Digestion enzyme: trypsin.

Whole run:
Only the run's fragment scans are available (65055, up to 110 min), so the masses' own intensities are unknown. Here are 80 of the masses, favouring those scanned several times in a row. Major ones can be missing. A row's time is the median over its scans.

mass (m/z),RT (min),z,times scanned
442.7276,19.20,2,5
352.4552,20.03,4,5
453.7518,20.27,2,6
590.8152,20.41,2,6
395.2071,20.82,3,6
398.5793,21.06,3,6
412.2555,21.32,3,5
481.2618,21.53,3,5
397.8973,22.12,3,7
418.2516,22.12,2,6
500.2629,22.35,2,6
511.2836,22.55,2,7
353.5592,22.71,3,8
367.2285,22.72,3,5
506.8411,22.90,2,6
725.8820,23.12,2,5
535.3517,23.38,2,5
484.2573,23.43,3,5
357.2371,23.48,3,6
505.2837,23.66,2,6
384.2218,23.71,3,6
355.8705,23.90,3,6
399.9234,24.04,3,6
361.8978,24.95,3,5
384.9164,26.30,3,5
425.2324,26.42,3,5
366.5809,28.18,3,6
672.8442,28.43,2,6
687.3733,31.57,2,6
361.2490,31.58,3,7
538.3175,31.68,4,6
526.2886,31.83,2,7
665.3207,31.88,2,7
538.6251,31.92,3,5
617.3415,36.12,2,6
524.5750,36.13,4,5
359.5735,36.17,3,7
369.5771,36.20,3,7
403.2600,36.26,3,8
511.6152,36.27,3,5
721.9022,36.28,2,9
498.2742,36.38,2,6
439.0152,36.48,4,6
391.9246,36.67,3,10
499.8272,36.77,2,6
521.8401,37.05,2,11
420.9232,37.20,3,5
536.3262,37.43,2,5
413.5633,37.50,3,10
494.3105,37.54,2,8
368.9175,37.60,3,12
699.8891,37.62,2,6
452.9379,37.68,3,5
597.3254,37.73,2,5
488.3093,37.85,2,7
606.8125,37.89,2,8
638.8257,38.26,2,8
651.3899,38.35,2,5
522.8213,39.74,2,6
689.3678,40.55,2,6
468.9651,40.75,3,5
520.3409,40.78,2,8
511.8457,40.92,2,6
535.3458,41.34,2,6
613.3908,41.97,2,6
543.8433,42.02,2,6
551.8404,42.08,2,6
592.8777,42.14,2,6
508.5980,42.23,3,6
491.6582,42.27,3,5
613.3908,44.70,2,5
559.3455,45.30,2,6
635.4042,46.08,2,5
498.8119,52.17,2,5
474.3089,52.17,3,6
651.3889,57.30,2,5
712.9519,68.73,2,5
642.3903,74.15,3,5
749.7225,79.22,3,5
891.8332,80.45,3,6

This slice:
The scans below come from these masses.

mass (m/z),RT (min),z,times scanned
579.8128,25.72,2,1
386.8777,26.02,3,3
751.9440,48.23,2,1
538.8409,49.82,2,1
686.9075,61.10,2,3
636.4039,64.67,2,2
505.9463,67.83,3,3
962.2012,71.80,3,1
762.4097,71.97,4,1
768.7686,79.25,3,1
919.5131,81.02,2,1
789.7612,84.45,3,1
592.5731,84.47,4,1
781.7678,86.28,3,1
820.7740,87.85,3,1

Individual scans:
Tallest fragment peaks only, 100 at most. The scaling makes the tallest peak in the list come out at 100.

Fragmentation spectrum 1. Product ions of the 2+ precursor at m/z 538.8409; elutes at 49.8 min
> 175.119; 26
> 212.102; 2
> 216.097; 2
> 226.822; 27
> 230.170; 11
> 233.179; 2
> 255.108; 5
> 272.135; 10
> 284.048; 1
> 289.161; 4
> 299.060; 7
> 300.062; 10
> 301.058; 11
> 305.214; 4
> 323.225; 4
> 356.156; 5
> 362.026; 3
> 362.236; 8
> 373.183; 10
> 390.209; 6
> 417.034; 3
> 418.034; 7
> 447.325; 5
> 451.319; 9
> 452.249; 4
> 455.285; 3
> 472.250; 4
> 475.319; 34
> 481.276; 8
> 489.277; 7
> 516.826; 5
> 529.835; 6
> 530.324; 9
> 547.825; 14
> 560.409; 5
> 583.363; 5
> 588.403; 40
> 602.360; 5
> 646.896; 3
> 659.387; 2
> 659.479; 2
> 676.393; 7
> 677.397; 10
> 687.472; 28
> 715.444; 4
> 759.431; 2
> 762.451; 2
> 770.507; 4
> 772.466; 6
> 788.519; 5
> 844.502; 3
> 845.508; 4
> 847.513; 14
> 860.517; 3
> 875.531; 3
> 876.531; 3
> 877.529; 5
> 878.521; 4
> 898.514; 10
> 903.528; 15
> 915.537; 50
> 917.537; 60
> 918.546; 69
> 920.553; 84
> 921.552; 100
Best match: (+304.21)-GLIVTNR 99%
Explained peaks: 175.119 (y1), 272.135 (y2-17), 289.161 (y2), 305.214 (tag ion), 362.236 (b1), 373.183 (y3-17), 390.209 (y3), 447.325 (a2), 472.250 (y4-17), 475.319 (b2), 489.277 (y4), 529.835 (p-18^2), 530.324 (p-17^2), 560.409 (a3), 588.403 (b3), 602.360 (y5), 659.479 (a4), 687.472 (b4), 715.444 (y6), 770.507 (b5-18), 788.519 (b5)

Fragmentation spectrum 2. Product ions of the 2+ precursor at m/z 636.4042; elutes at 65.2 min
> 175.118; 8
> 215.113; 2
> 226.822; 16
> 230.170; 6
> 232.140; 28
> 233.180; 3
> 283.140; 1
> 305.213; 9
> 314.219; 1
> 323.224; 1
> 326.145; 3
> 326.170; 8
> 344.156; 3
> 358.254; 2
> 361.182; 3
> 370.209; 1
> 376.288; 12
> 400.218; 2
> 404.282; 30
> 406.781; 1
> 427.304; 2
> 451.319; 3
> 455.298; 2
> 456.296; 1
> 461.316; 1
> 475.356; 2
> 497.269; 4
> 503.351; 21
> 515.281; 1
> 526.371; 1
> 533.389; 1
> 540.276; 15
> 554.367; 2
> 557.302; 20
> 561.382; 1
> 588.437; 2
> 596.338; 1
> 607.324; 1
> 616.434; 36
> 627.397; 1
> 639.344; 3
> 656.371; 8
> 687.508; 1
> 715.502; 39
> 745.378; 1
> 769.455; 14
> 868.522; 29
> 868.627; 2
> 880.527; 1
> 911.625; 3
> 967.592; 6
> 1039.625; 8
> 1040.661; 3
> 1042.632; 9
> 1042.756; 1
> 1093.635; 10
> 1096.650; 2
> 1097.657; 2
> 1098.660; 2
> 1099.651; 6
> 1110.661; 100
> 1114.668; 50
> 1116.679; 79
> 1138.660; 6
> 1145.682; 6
Best match: (+304.21)-VVIVPVEGR 99%
Explained peaks: 175.118 (y1), 215.113 (y2-17), 232.140 (y2), 305.213 (tag ion), 326.170 (int. PVE), 344.156 (y3-17), 361.182 (y3), 376.288 (a1), 404.282 (b1), 475.356 (a2), 503.351 (b2), 540.276 (y5-17), 557.302 (y5), 588.437 (a3), 616.434 (b3), 627.397 (p-18^2), 639.344 (y6-17), 656.371 (y6), 687.508 (a4), 715.502 (b4), 769.455 (y7), 868.522 (y8), 911.625 (b6), 1040.661 (b7)

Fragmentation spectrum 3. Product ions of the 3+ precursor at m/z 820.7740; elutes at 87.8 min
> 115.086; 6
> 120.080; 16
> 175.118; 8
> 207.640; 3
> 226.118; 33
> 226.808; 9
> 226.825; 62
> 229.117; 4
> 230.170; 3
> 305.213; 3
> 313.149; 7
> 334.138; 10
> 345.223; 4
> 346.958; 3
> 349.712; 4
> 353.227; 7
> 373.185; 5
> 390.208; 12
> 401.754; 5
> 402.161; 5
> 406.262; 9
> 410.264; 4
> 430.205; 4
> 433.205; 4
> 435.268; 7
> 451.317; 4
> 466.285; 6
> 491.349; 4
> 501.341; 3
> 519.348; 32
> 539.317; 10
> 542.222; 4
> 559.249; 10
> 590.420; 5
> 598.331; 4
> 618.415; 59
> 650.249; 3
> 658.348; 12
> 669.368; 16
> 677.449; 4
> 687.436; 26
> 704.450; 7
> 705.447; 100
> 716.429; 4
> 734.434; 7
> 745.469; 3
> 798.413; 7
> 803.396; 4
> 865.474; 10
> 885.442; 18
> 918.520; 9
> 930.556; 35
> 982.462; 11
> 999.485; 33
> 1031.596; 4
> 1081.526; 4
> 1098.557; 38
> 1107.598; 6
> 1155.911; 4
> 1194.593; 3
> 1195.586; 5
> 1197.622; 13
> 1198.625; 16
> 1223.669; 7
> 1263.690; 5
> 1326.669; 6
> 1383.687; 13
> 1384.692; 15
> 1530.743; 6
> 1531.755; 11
Best match: (+304.21)-TLVSPQFGEVVNSEAYFLR 99%
Explained peaks: 120.080 (immonium F), 175.118 (y1), 226.118 (int. PQ), 229.117 (int. EV), 305.213 (tag ion), 313.149 (int. SPQ), 334.138 (int. FGE), 373.185 (int. PQF), 402.161 (int. NSEA), 406.262 (b1), 430.205 (int. PQFG), 433.205 (int. FGEV), 435.268 (y3), 491.349 (a2), 501.341 (b2-18), 519.348 (b2), 559.249 (int. PQFGE), 590.420 (a3), 598.331 (y4), 618.415 (b3), 669.368 (y5), 677.449 (a4), 687.436 (b4-18), 705.447 (b4), 798.413 (y6), 885.442 (y7), 930.556 (b6), 982.462 (y8-17), 999.485 (y8), 1081.526 (y9-17), 1098.557 (y9), 1197.622 (y10), 1198.625 (y10 isotope), 1263.690 (b9), 1326.669 (y11), 1383.687 (y12), 1384.692 (y12 isotope), 1530.743 (y13)

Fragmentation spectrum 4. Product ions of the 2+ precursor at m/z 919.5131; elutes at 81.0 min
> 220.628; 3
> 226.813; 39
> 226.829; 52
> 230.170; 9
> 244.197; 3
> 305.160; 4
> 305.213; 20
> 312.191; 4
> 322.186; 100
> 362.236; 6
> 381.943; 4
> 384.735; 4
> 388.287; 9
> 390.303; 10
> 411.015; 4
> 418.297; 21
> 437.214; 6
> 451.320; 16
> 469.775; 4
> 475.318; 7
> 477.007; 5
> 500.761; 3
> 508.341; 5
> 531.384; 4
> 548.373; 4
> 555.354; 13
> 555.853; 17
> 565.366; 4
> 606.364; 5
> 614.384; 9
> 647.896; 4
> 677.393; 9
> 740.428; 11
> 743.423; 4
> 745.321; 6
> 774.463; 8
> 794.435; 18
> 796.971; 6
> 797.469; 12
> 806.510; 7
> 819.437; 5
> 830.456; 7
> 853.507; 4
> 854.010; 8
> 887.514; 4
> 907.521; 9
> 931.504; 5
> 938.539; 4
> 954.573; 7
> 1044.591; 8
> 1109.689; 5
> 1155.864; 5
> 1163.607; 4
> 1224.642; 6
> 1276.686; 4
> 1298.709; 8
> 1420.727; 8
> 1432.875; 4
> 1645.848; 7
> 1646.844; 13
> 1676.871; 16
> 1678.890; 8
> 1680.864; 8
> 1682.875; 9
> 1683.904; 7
Best match: (+304.21)-IFNDLTSEYK(+304.21) 99%
Explained peaks: 305.213 (tag ion), 390.303 (a1), 418.297 (b1), 451.320 (y1), 565.366 (b2), 614.384 (y2), 743.423 (y3), 794.435 (b4), 830.456 (y4), 907.521 (b5), 931.504 (y5), 1044.591 (y6), 1224.642 (b8), 1420.727 (y9)

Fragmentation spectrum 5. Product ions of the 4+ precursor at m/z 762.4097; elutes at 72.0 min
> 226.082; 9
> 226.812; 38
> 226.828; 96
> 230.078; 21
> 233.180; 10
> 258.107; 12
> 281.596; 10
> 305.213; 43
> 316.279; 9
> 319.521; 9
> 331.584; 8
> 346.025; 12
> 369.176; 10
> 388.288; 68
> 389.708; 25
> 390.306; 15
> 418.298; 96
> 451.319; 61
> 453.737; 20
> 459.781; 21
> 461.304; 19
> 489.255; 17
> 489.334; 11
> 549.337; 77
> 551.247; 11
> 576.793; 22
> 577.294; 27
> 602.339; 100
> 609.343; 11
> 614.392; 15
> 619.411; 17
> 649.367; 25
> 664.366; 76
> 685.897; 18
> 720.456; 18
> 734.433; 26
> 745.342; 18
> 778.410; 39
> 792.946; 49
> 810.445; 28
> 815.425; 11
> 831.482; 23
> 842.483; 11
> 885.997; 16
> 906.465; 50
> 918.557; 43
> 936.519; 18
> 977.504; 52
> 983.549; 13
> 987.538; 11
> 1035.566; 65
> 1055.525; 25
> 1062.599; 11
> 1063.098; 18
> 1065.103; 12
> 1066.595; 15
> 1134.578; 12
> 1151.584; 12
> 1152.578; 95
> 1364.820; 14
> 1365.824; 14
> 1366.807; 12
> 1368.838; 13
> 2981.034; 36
Best match: (+304.21)-LMDNQAPTTSVK(+304.21)PPSGPN(+0.98)GAWLR 95%
Explained peaks: 230.078 (int. DN), 305.213 (tag ion), 390.306 (a1), 418.298 (b1), 549.337 (b2), 551.247 (int. PPSGPN(+0.98)), 576.793 (y11^2), 577.294 (y11^2 isotope), 602.339 (y5), 619.411 (int. SVK(+304.21)), 664.366 (b3), 720.456 (int. TSVK(+304.21)), 778.410 (b4), 792.946 (y12^2), 842.483 (y13^2), 885.997 (y14^2), 906.465 (b5), 918.557 (int. PTTSVK(+304.21)), 936.519 (y15^2), 977.504 (b6), 1035.566 (y17^2), 1055.525 (y10), 1134.578 (y11-18), 1152.578 (y11)

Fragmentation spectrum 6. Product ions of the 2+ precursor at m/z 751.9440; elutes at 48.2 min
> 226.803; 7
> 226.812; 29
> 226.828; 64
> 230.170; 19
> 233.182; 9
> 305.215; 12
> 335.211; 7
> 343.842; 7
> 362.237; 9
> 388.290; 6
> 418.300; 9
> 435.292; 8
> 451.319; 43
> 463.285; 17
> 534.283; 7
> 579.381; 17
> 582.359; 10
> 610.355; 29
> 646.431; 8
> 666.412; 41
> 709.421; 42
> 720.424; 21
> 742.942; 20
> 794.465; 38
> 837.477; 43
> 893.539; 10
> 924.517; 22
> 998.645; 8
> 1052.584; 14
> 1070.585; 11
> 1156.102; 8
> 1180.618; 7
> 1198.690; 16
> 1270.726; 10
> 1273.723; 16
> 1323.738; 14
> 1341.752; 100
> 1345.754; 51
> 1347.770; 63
Best match: (+304.21)-GTFVQSQK(+304.21) 99%
Explained peaks: 305.215 (tag ion), 362.237 (b1), 435.292 (a2), 451.319 (y1), 463.285 (b2), 579.381 (y2), 582.359 (a3), 610.355 (b3), 666.412 (y3), 709.421 (b4), 742.942 (p-18^2), 794.465 (y4), 837.477 (b5), 893.539 (y5), 924.517 (b6), 1052.584 (b7)

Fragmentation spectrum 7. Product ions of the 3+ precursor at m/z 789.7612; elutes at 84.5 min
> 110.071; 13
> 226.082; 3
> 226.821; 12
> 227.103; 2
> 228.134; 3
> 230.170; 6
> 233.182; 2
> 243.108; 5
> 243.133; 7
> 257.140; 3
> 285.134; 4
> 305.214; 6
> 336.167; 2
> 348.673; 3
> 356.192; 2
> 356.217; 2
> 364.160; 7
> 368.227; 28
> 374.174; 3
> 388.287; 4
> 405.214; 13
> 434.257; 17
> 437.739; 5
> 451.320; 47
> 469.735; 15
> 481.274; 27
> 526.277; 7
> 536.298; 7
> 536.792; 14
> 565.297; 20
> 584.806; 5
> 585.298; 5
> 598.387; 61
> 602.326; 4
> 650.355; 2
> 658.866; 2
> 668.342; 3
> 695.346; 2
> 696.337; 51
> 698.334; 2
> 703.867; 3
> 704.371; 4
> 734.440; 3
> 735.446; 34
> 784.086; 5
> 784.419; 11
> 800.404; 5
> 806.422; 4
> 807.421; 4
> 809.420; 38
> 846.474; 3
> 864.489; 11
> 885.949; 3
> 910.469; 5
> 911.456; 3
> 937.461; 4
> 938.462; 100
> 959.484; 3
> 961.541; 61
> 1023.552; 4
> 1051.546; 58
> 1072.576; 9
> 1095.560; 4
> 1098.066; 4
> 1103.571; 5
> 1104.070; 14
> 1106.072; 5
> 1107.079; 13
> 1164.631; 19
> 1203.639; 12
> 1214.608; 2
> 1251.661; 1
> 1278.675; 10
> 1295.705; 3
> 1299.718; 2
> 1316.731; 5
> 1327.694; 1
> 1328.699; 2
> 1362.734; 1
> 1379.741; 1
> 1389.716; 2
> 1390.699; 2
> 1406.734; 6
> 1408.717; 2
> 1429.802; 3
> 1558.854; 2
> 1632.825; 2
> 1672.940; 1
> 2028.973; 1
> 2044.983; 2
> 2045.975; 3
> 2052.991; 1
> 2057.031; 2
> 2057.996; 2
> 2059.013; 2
Best match: (+304.21)-EMMLELINQPEHFK(+304.21) 99%
Explained peaks: 110.071 (immonium H), 227.103 (int. PE), 228.134 (int. IN), 243.108 (int. NQ), 243.133 (int. LE), 257.140 (int. HF-28), 285.134 (int. HF), 305.214 (tag ion), 356.192 (int. INQ), 356.217 (int. LEL), 364.160 (int. PEH), 368.227 (y3^2), 374.174 (int. MLE), 434.257 (b1), 451.320 (y1), 481.274 (y5^2), 536.298 (y6-18^2), 536.792 (y6-17^2), 565.297 (b2), 598.387 (y2), 602.326 (y7^2), 650.355 (y8-17^2), 658.866 (y8^2), 668.342 (a3), 696.337 (b3), 735.446 (y3), 784.086 (p-17^3), 784.419 (p-17^3 isotope), 809.420 (b4), 846.474 (y4-18), 864.489 (y4), 910.469 (a5), 938.462 (b5), 961.541 (y5), 1023.552 (a6), 1051.546 (b6), 1072.576 (y6-17), 1164.631 (b7), 1203.639 (y7), 1278.675 (b8), 1316.731 (y8), 1389.716 (b9-17), 1406.734 (b9), 1429.802 (y9), 1558.854 (y10), 1632.825 (b11)

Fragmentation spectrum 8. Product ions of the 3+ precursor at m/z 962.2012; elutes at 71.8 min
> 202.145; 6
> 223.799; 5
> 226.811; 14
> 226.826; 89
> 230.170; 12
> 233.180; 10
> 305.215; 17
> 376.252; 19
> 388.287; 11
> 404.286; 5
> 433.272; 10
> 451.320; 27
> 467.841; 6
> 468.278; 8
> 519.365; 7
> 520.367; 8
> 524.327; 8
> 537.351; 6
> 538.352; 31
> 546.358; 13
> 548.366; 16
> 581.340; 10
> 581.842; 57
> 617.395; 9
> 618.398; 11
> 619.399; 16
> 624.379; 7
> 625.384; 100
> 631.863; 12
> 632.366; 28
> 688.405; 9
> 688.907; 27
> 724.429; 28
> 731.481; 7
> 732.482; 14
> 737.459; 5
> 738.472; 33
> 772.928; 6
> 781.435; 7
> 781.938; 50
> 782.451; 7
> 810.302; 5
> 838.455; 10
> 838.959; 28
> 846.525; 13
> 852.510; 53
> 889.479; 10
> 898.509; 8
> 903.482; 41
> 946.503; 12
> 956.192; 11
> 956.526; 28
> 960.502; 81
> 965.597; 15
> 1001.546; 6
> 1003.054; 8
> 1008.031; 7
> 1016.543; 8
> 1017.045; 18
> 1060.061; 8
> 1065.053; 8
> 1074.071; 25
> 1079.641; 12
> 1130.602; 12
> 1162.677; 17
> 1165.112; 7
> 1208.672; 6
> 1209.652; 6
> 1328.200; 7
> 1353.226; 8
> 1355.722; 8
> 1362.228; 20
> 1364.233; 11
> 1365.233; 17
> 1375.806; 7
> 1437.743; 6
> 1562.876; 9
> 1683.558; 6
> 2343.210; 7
Best match: (+304.21)-YK(+304.21)FDTIADNENLNISSK(+304.21) 99%
Explained peaks: 305.215 (tag ion), 451.320 (y1), 468.278 (b1), 524.327 (b3^2), 538.352 (y2), 581.842 (b4^2), 625.384 (y3), 632.366 (b5^2), 688.907 (b6^2), 724.429 (b7^2), 738.472 (y4), 772.928 (b8-18^2), 781.938 (b8^2), 838.959 (b9^2), 852.510 (y5), 903.482 (b10^2), 956.192 (p-18^3), 956.526 (p-17^3), 960.502 (b11^2), 965.597 (y6), 1008.031 (b12-18^2), 1017.045 (b12^2), 1065.053 (b13-18^2), 1074.071 (b13^2), 1079.641 (y7), 1130.602 (b14^2), 1162.677 (b4), 1165.112 (b15-18^2), 1208.672 (y8), 1437.743 (y10), 1562.876 (b8)

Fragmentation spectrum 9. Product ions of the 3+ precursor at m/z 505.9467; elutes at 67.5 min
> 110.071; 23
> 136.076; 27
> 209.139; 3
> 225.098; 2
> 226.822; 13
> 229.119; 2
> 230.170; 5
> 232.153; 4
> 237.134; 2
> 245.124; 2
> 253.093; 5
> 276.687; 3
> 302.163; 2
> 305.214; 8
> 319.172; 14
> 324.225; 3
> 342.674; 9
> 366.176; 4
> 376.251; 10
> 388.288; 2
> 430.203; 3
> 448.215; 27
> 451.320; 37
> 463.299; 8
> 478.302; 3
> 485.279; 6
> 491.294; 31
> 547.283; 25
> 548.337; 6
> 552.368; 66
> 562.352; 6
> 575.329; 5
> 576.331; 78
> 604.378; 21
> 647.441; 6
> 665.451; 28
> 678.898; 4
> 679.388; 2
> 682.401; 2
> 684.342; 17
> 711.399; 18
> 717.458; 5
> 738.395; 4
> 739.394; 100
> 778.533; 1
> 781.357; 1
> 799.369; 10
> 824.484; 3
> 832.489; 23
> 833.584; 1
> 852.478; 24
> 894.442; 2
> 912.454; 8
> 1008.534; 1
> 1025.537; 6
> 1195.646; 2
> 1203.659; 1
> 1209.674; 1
Best match: (+304.21)-WILDHVEGSR 99%
Explained peaks: 110.071 (immonium H), 245.124 (y2-17), 305.214 (tag ion), 319.172 (y3), 342.674 (y6^2), 366.176 (int. LDH), 430.203 (y4-18), 448.215 (y4), 463.299 (a1), 485.279 (b5^2), 491.294 (b1), 547.283 (y5), 604.378 (b2), 684.342 (y6), 717.458 (b3), 781.357 (y7-18), 799.369 (y7), 832.489 (b4), 894.442 (y8-18), 912.454 (y8), 1025.537 (y9)

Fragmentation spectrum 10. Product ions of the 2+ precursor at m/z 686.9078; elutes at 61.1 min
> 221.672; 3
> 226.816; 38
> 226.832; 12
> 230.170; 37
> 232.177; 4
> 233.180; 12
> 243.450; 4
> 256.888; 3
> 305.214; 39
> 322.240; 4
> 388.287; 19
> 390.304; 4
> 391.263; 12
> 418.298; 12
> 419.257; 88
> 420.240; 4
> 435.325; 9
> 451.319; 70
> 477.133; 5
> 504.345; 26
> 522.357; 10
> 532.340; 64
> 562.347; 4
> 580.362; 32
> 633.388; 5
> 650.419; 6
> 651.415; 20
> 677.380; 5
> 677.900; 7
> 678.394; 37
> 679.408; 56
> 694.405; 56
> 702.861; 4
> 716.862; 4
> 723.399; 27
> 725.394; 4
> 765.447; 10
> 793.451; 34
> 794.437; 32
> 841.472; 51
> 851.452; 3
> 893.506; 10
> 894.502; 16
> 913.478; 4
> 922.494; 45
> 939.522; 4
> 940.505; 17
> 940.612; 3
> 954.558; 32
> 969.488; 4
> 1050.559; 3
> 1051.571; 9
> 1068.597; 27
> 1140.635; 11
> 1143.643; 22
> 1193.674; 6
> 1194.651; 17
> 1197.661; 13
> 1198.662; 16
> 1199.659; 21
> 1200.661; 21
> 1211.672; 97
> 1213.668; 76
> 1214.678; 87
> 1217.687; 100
Best match: none found

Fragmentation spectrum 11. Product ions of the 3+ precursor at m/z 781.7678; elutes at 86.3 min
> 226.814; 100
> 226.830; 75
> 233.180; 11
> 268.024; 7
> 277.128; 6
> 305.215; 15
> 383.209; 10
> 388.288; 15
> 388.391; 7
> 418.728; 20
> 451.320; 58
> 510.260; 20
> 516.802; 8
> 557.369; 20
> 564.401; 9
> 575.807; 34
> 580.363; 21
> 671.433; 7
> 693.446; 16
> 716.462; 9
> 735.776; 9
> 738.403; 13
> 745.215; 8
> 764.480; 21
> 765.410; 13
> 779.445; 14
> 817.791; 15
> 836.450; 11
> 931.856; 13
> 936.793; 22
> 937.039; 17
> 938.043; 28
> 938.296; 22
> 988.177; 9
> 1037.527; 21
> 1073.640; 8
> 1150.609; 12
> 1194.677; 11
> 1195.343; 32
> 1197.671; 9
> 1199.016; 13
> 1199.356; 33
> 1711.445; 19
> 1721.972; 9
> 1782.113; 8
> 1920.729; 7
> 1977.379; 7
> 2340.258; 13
Best match: (+304.21)-MSIEASNLMGQIALEK(+304.21) 99%
Explained peaks: 305.215 (tag ion), 451.320 (y1), 580.363 (y2), 693.446 (y3), 764.480 (y4), 765.410 (b4), 836.450 (b5), 1037.527 (b7), 1150.609 (b8)

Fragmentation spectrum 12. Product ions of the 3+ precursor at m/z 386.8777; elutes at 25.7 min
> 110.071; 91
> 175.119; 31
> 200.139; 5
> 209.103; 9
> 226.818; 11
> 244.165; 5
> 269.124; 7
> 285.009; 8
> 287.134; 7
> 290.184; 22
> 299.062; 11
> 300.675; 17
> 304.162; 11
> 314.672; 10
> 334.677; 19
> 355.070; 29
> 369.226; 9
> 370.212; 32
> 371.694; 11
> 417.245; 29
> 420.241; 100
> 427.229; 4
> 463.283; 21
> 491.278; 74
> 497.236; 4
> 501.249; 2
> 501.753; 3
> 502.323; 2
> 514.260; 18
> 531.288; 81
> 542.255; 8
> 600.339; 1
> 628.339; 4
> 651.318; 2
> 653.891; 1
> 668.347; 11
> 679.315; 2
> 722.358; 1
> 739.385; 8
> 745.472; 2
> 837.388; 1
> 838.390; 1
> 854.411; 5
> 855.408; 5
Best match: (+304.21)-DAHNLER 99%
Explained peaks: 110.071 (immonium H), 175.119 (y1), 209.103 (int. AH), 287.134 (y2-17), 304.162 (y2), 314.672 (b3^2), 334.677 (y5^2), 371.694 (b4^2), 417.245 (y3), 420.241 (b1), 463.283 (a2), 491.278 (b2), 514.260 (y4-17), 531.288 (y4), 600.339 (a3), 628.339 (b3), 651.318 (y5-17), 668.347 (y5), 722.358 (y6-17), 739.385 (y6)

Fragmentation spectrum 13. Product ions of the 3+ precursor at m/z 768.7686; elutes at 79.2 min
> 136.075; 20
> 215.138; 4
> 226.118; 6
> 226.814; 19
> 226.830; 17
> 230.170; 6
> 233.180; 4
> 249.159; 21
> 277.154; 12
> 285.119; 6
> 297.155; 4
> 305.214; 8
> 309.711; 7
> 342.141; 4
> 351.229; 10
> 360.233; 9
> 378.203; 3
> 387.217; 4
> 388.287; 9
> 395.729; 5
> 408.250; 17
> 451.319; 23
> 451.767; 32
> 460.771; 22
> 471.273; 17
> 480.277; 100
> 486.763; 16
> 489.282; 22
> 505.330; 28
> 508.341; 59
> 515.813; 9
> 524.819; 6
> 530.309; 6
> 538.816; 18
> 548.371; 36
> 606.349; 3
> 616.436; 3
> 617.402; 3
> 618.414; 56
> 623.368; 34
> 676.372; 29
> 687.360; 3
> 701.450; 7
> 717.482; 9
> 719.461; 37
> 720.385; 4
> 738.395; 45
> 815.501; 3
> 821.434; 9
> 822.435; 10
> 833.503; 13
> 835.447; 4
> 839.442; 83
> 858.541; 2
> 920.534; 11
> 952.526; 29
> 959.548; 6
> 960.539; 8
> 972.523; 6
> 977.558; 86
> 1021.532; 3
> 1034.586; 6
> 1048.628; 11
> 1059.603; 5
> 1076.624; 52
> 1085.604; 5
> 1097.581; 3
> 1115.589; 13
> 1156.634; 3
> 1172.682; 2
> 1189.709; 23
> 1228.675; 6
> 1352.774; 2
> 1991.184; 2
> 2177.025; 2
Best match: (+304.21)-TVLTNSGVLYITDDGK(+304.21) 99%
Explained peaks: 136.075 (immonium Y), 215.138 (int. LT), 249.159 (int. LY-28), 277.154 (int. LY), 305.214 (tag ion), 378.203 (int. YIT), 451.319 (y1), 505.330 (b2), 508.341 (y2), 618.414 (b3), 623.368 (y3), 701.450 (b4-18), 719.461 (b4), 720.385 (y4-18), 738.395 (y4), 815.501 (b5-18), 821.434 (y5-18), 833.503 (b5), 839.442 (y5), 920.534 (b6), 952.526 (y6), 959.548 (b7-18), 960.539 (b7-17), 977.558 (b7), 1048.628 (a8), 1059.603 (b8-17), 1076.624 (b8), 1097.581 (y7-18), 1115.589 (y7), 1172.682 (b9-17), 1189.709 (b9), 1228.675 (y8), 1352.774 (b10)

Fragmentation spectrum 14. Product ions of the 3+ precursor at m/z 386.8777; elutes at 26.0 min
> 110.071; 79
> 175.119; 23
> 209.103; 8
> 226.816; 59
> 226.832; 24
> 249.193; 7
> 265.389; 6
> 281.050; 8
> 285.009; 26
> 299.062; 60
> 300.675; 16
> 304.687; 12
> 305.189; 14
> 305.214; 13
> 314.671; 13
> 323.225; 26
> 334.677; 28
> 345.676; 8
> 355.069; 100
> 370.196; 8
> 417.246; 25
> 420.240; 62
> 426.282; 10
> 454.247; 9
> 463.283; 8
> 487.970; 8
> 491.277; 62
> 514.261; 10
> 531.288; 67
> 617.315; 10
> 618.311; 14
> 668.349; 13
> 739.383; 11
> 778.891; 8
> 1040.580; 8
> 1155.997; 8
The same precursor as scan 12 and at about the same time. Recurring here: that scan's b2, b3^2, y1, y3, y4, y5, y5^2 and y6.
Best match: (+304.21)-DAHNLER 99%
Explained peaks: 110.071 (immonium H), 175.119 (y1), 209.103 (int. AH), 305.214 (tag ion), 314.671 (b3^2), 334.677 (y5^2), 370.196 (y6^2), 417.246 (y3), 420.240 (b1), 463.283 (a2), 491.277 (b2), 514.261 (y4-17), 531.288 (y4), 668.349 (y5), 739.383 (y6)

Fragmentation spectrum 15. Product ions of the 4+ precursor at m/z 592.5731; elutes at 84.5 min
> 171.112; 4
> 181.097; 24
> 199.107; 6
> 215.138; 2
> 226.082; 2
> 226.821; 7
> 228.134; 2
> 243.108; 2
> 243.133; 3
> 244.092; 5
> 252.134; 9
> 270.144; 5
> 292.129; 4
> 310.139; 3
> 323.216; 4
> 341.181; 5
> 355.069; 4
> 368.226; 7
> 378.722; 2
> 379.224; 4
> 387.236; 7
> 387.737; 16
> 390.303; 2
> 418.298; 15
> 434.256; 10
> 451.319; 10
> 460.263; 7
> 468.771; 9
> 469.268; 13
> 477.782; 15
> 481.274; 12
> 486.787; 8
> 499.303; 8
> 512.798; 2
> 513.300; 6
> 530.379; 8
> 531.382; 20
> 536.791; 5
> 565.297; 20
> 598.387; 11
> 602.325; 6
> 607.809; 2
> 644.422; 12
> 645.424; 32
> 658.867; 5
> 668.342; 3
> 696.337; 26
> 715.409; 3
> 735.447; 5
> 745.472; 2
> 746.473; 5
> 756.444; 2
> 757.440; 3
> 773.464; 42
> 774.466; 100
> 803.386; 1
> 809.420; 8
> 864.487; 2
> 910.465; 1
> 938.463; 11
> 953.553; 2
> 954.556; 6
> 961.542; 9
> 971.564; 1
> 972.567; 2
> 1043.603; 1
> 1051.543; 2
Same neutral mass as scan 7, in a different charge state and at about the same time. The peaks in common include that scan's y2, y3, y3^2, y4, y5, y5^2, y7^2 and y8^2.
Best match: (+304.21)-EMMLELINQPEHFK(+304.21) 99%
Explained peaks: 368.226 (y3^2), 434.256 (b1), 451.319 (y1), 481.274 (y5^2), 536.791 (y6-17^2), 565.297 (b2), 598.387 (y2), 602.325 (y7^2), 658.867 (y8^2), 668.342 (a3), 696.337 (b3), 715.409 (y9^2), 735.447 (y3), 809.420 (b4), 864.487 (y4), 910.465 (a5), 938.463 (b5), 961.542 (y5), 1051.543 (b6)

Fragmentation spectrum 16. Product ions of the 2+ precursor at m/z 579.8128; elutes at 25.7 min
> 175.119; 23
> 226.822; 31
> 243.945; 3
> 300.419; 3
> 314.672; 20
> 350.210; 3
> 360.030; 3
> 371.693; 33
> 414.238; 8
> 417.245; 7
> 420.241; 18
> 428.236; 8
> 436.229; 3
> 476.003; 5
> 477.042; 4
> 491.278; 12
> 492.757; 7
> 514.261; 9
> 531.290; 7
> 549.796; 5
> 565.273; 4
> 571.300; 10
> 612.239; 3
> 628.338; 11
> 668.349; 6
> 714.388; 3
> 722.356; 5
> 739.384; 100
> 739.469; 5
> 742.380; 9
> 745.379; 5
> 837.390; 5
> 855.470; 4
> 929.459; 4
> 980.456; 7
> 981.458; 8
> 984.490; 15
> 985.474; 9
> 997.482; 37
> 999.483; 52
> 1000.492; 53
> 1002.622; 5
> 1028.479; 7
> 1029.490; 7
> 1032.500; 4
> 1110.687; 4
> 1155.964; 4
The same neutral mass as scan 12, at another charge and at about the same time. The peaks in common include that scan's b2, b3, b4^2, y1, y3, y4, y5 and y6.
Best match: (+304.21)-DAHNLER 99%
Explained peaks: 175.119 (y1), 371.693 (b4^2), 417.245 (y3), 420.241 (b1), 428.236 (b5^2), 436.229 (int. AHNL), 491.278 (b2), 492.757 (b6^2), 514.261 (y4-17), 531.290 (y4), 571.300 (p-17^2), 628.338 (b3), 668.349 (y5), 714.388 (a4), 722.356 (y6-17), 739.384 (y6), 742.380 (b4), 855.470 (b5)

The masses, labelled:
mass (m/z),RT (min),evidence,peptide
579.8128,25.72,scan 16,(+304.21)-DAHNLER
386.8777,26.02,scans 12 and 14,(+304.21)-DAHNLER
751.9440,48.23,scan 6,(+304.21)-GTFVQSQK(+304.21)
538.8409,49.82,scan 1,(+304.21)-GLIVTNR
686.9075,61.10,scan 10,unassigned
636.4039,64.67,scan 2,(+304.21)-VVIVPVEGR
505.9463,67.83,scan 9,(+304.21)-WILDHVEGSR
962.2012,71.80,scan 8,(+304.21)-YK(+304.21)FDTIADNENLNISSK(+304.21)
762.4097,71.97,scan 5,(+304.21)-LMDNQAPTTSVK(+304.21)PPSGPN(+0.98)GAWLR
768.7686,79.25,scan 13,(+304.21)-TVLTNSGVLYITDDGK(+304.21)
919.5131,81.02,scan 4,(+304.21)-IFNDLTSEYK(+304.21)
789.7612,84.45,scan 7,(+304.21)-EMMLELINQPEHFK(+304.21)
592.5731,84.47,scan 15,(+304.21)-EMMLELINQPEHFK(+304.21)
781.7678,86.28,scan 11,(+304.21)-MSIEASNLMGQIALEK(+304.21)
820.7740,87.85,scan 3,(+304.21)-TLVSPQFGEVVNSEAYFLR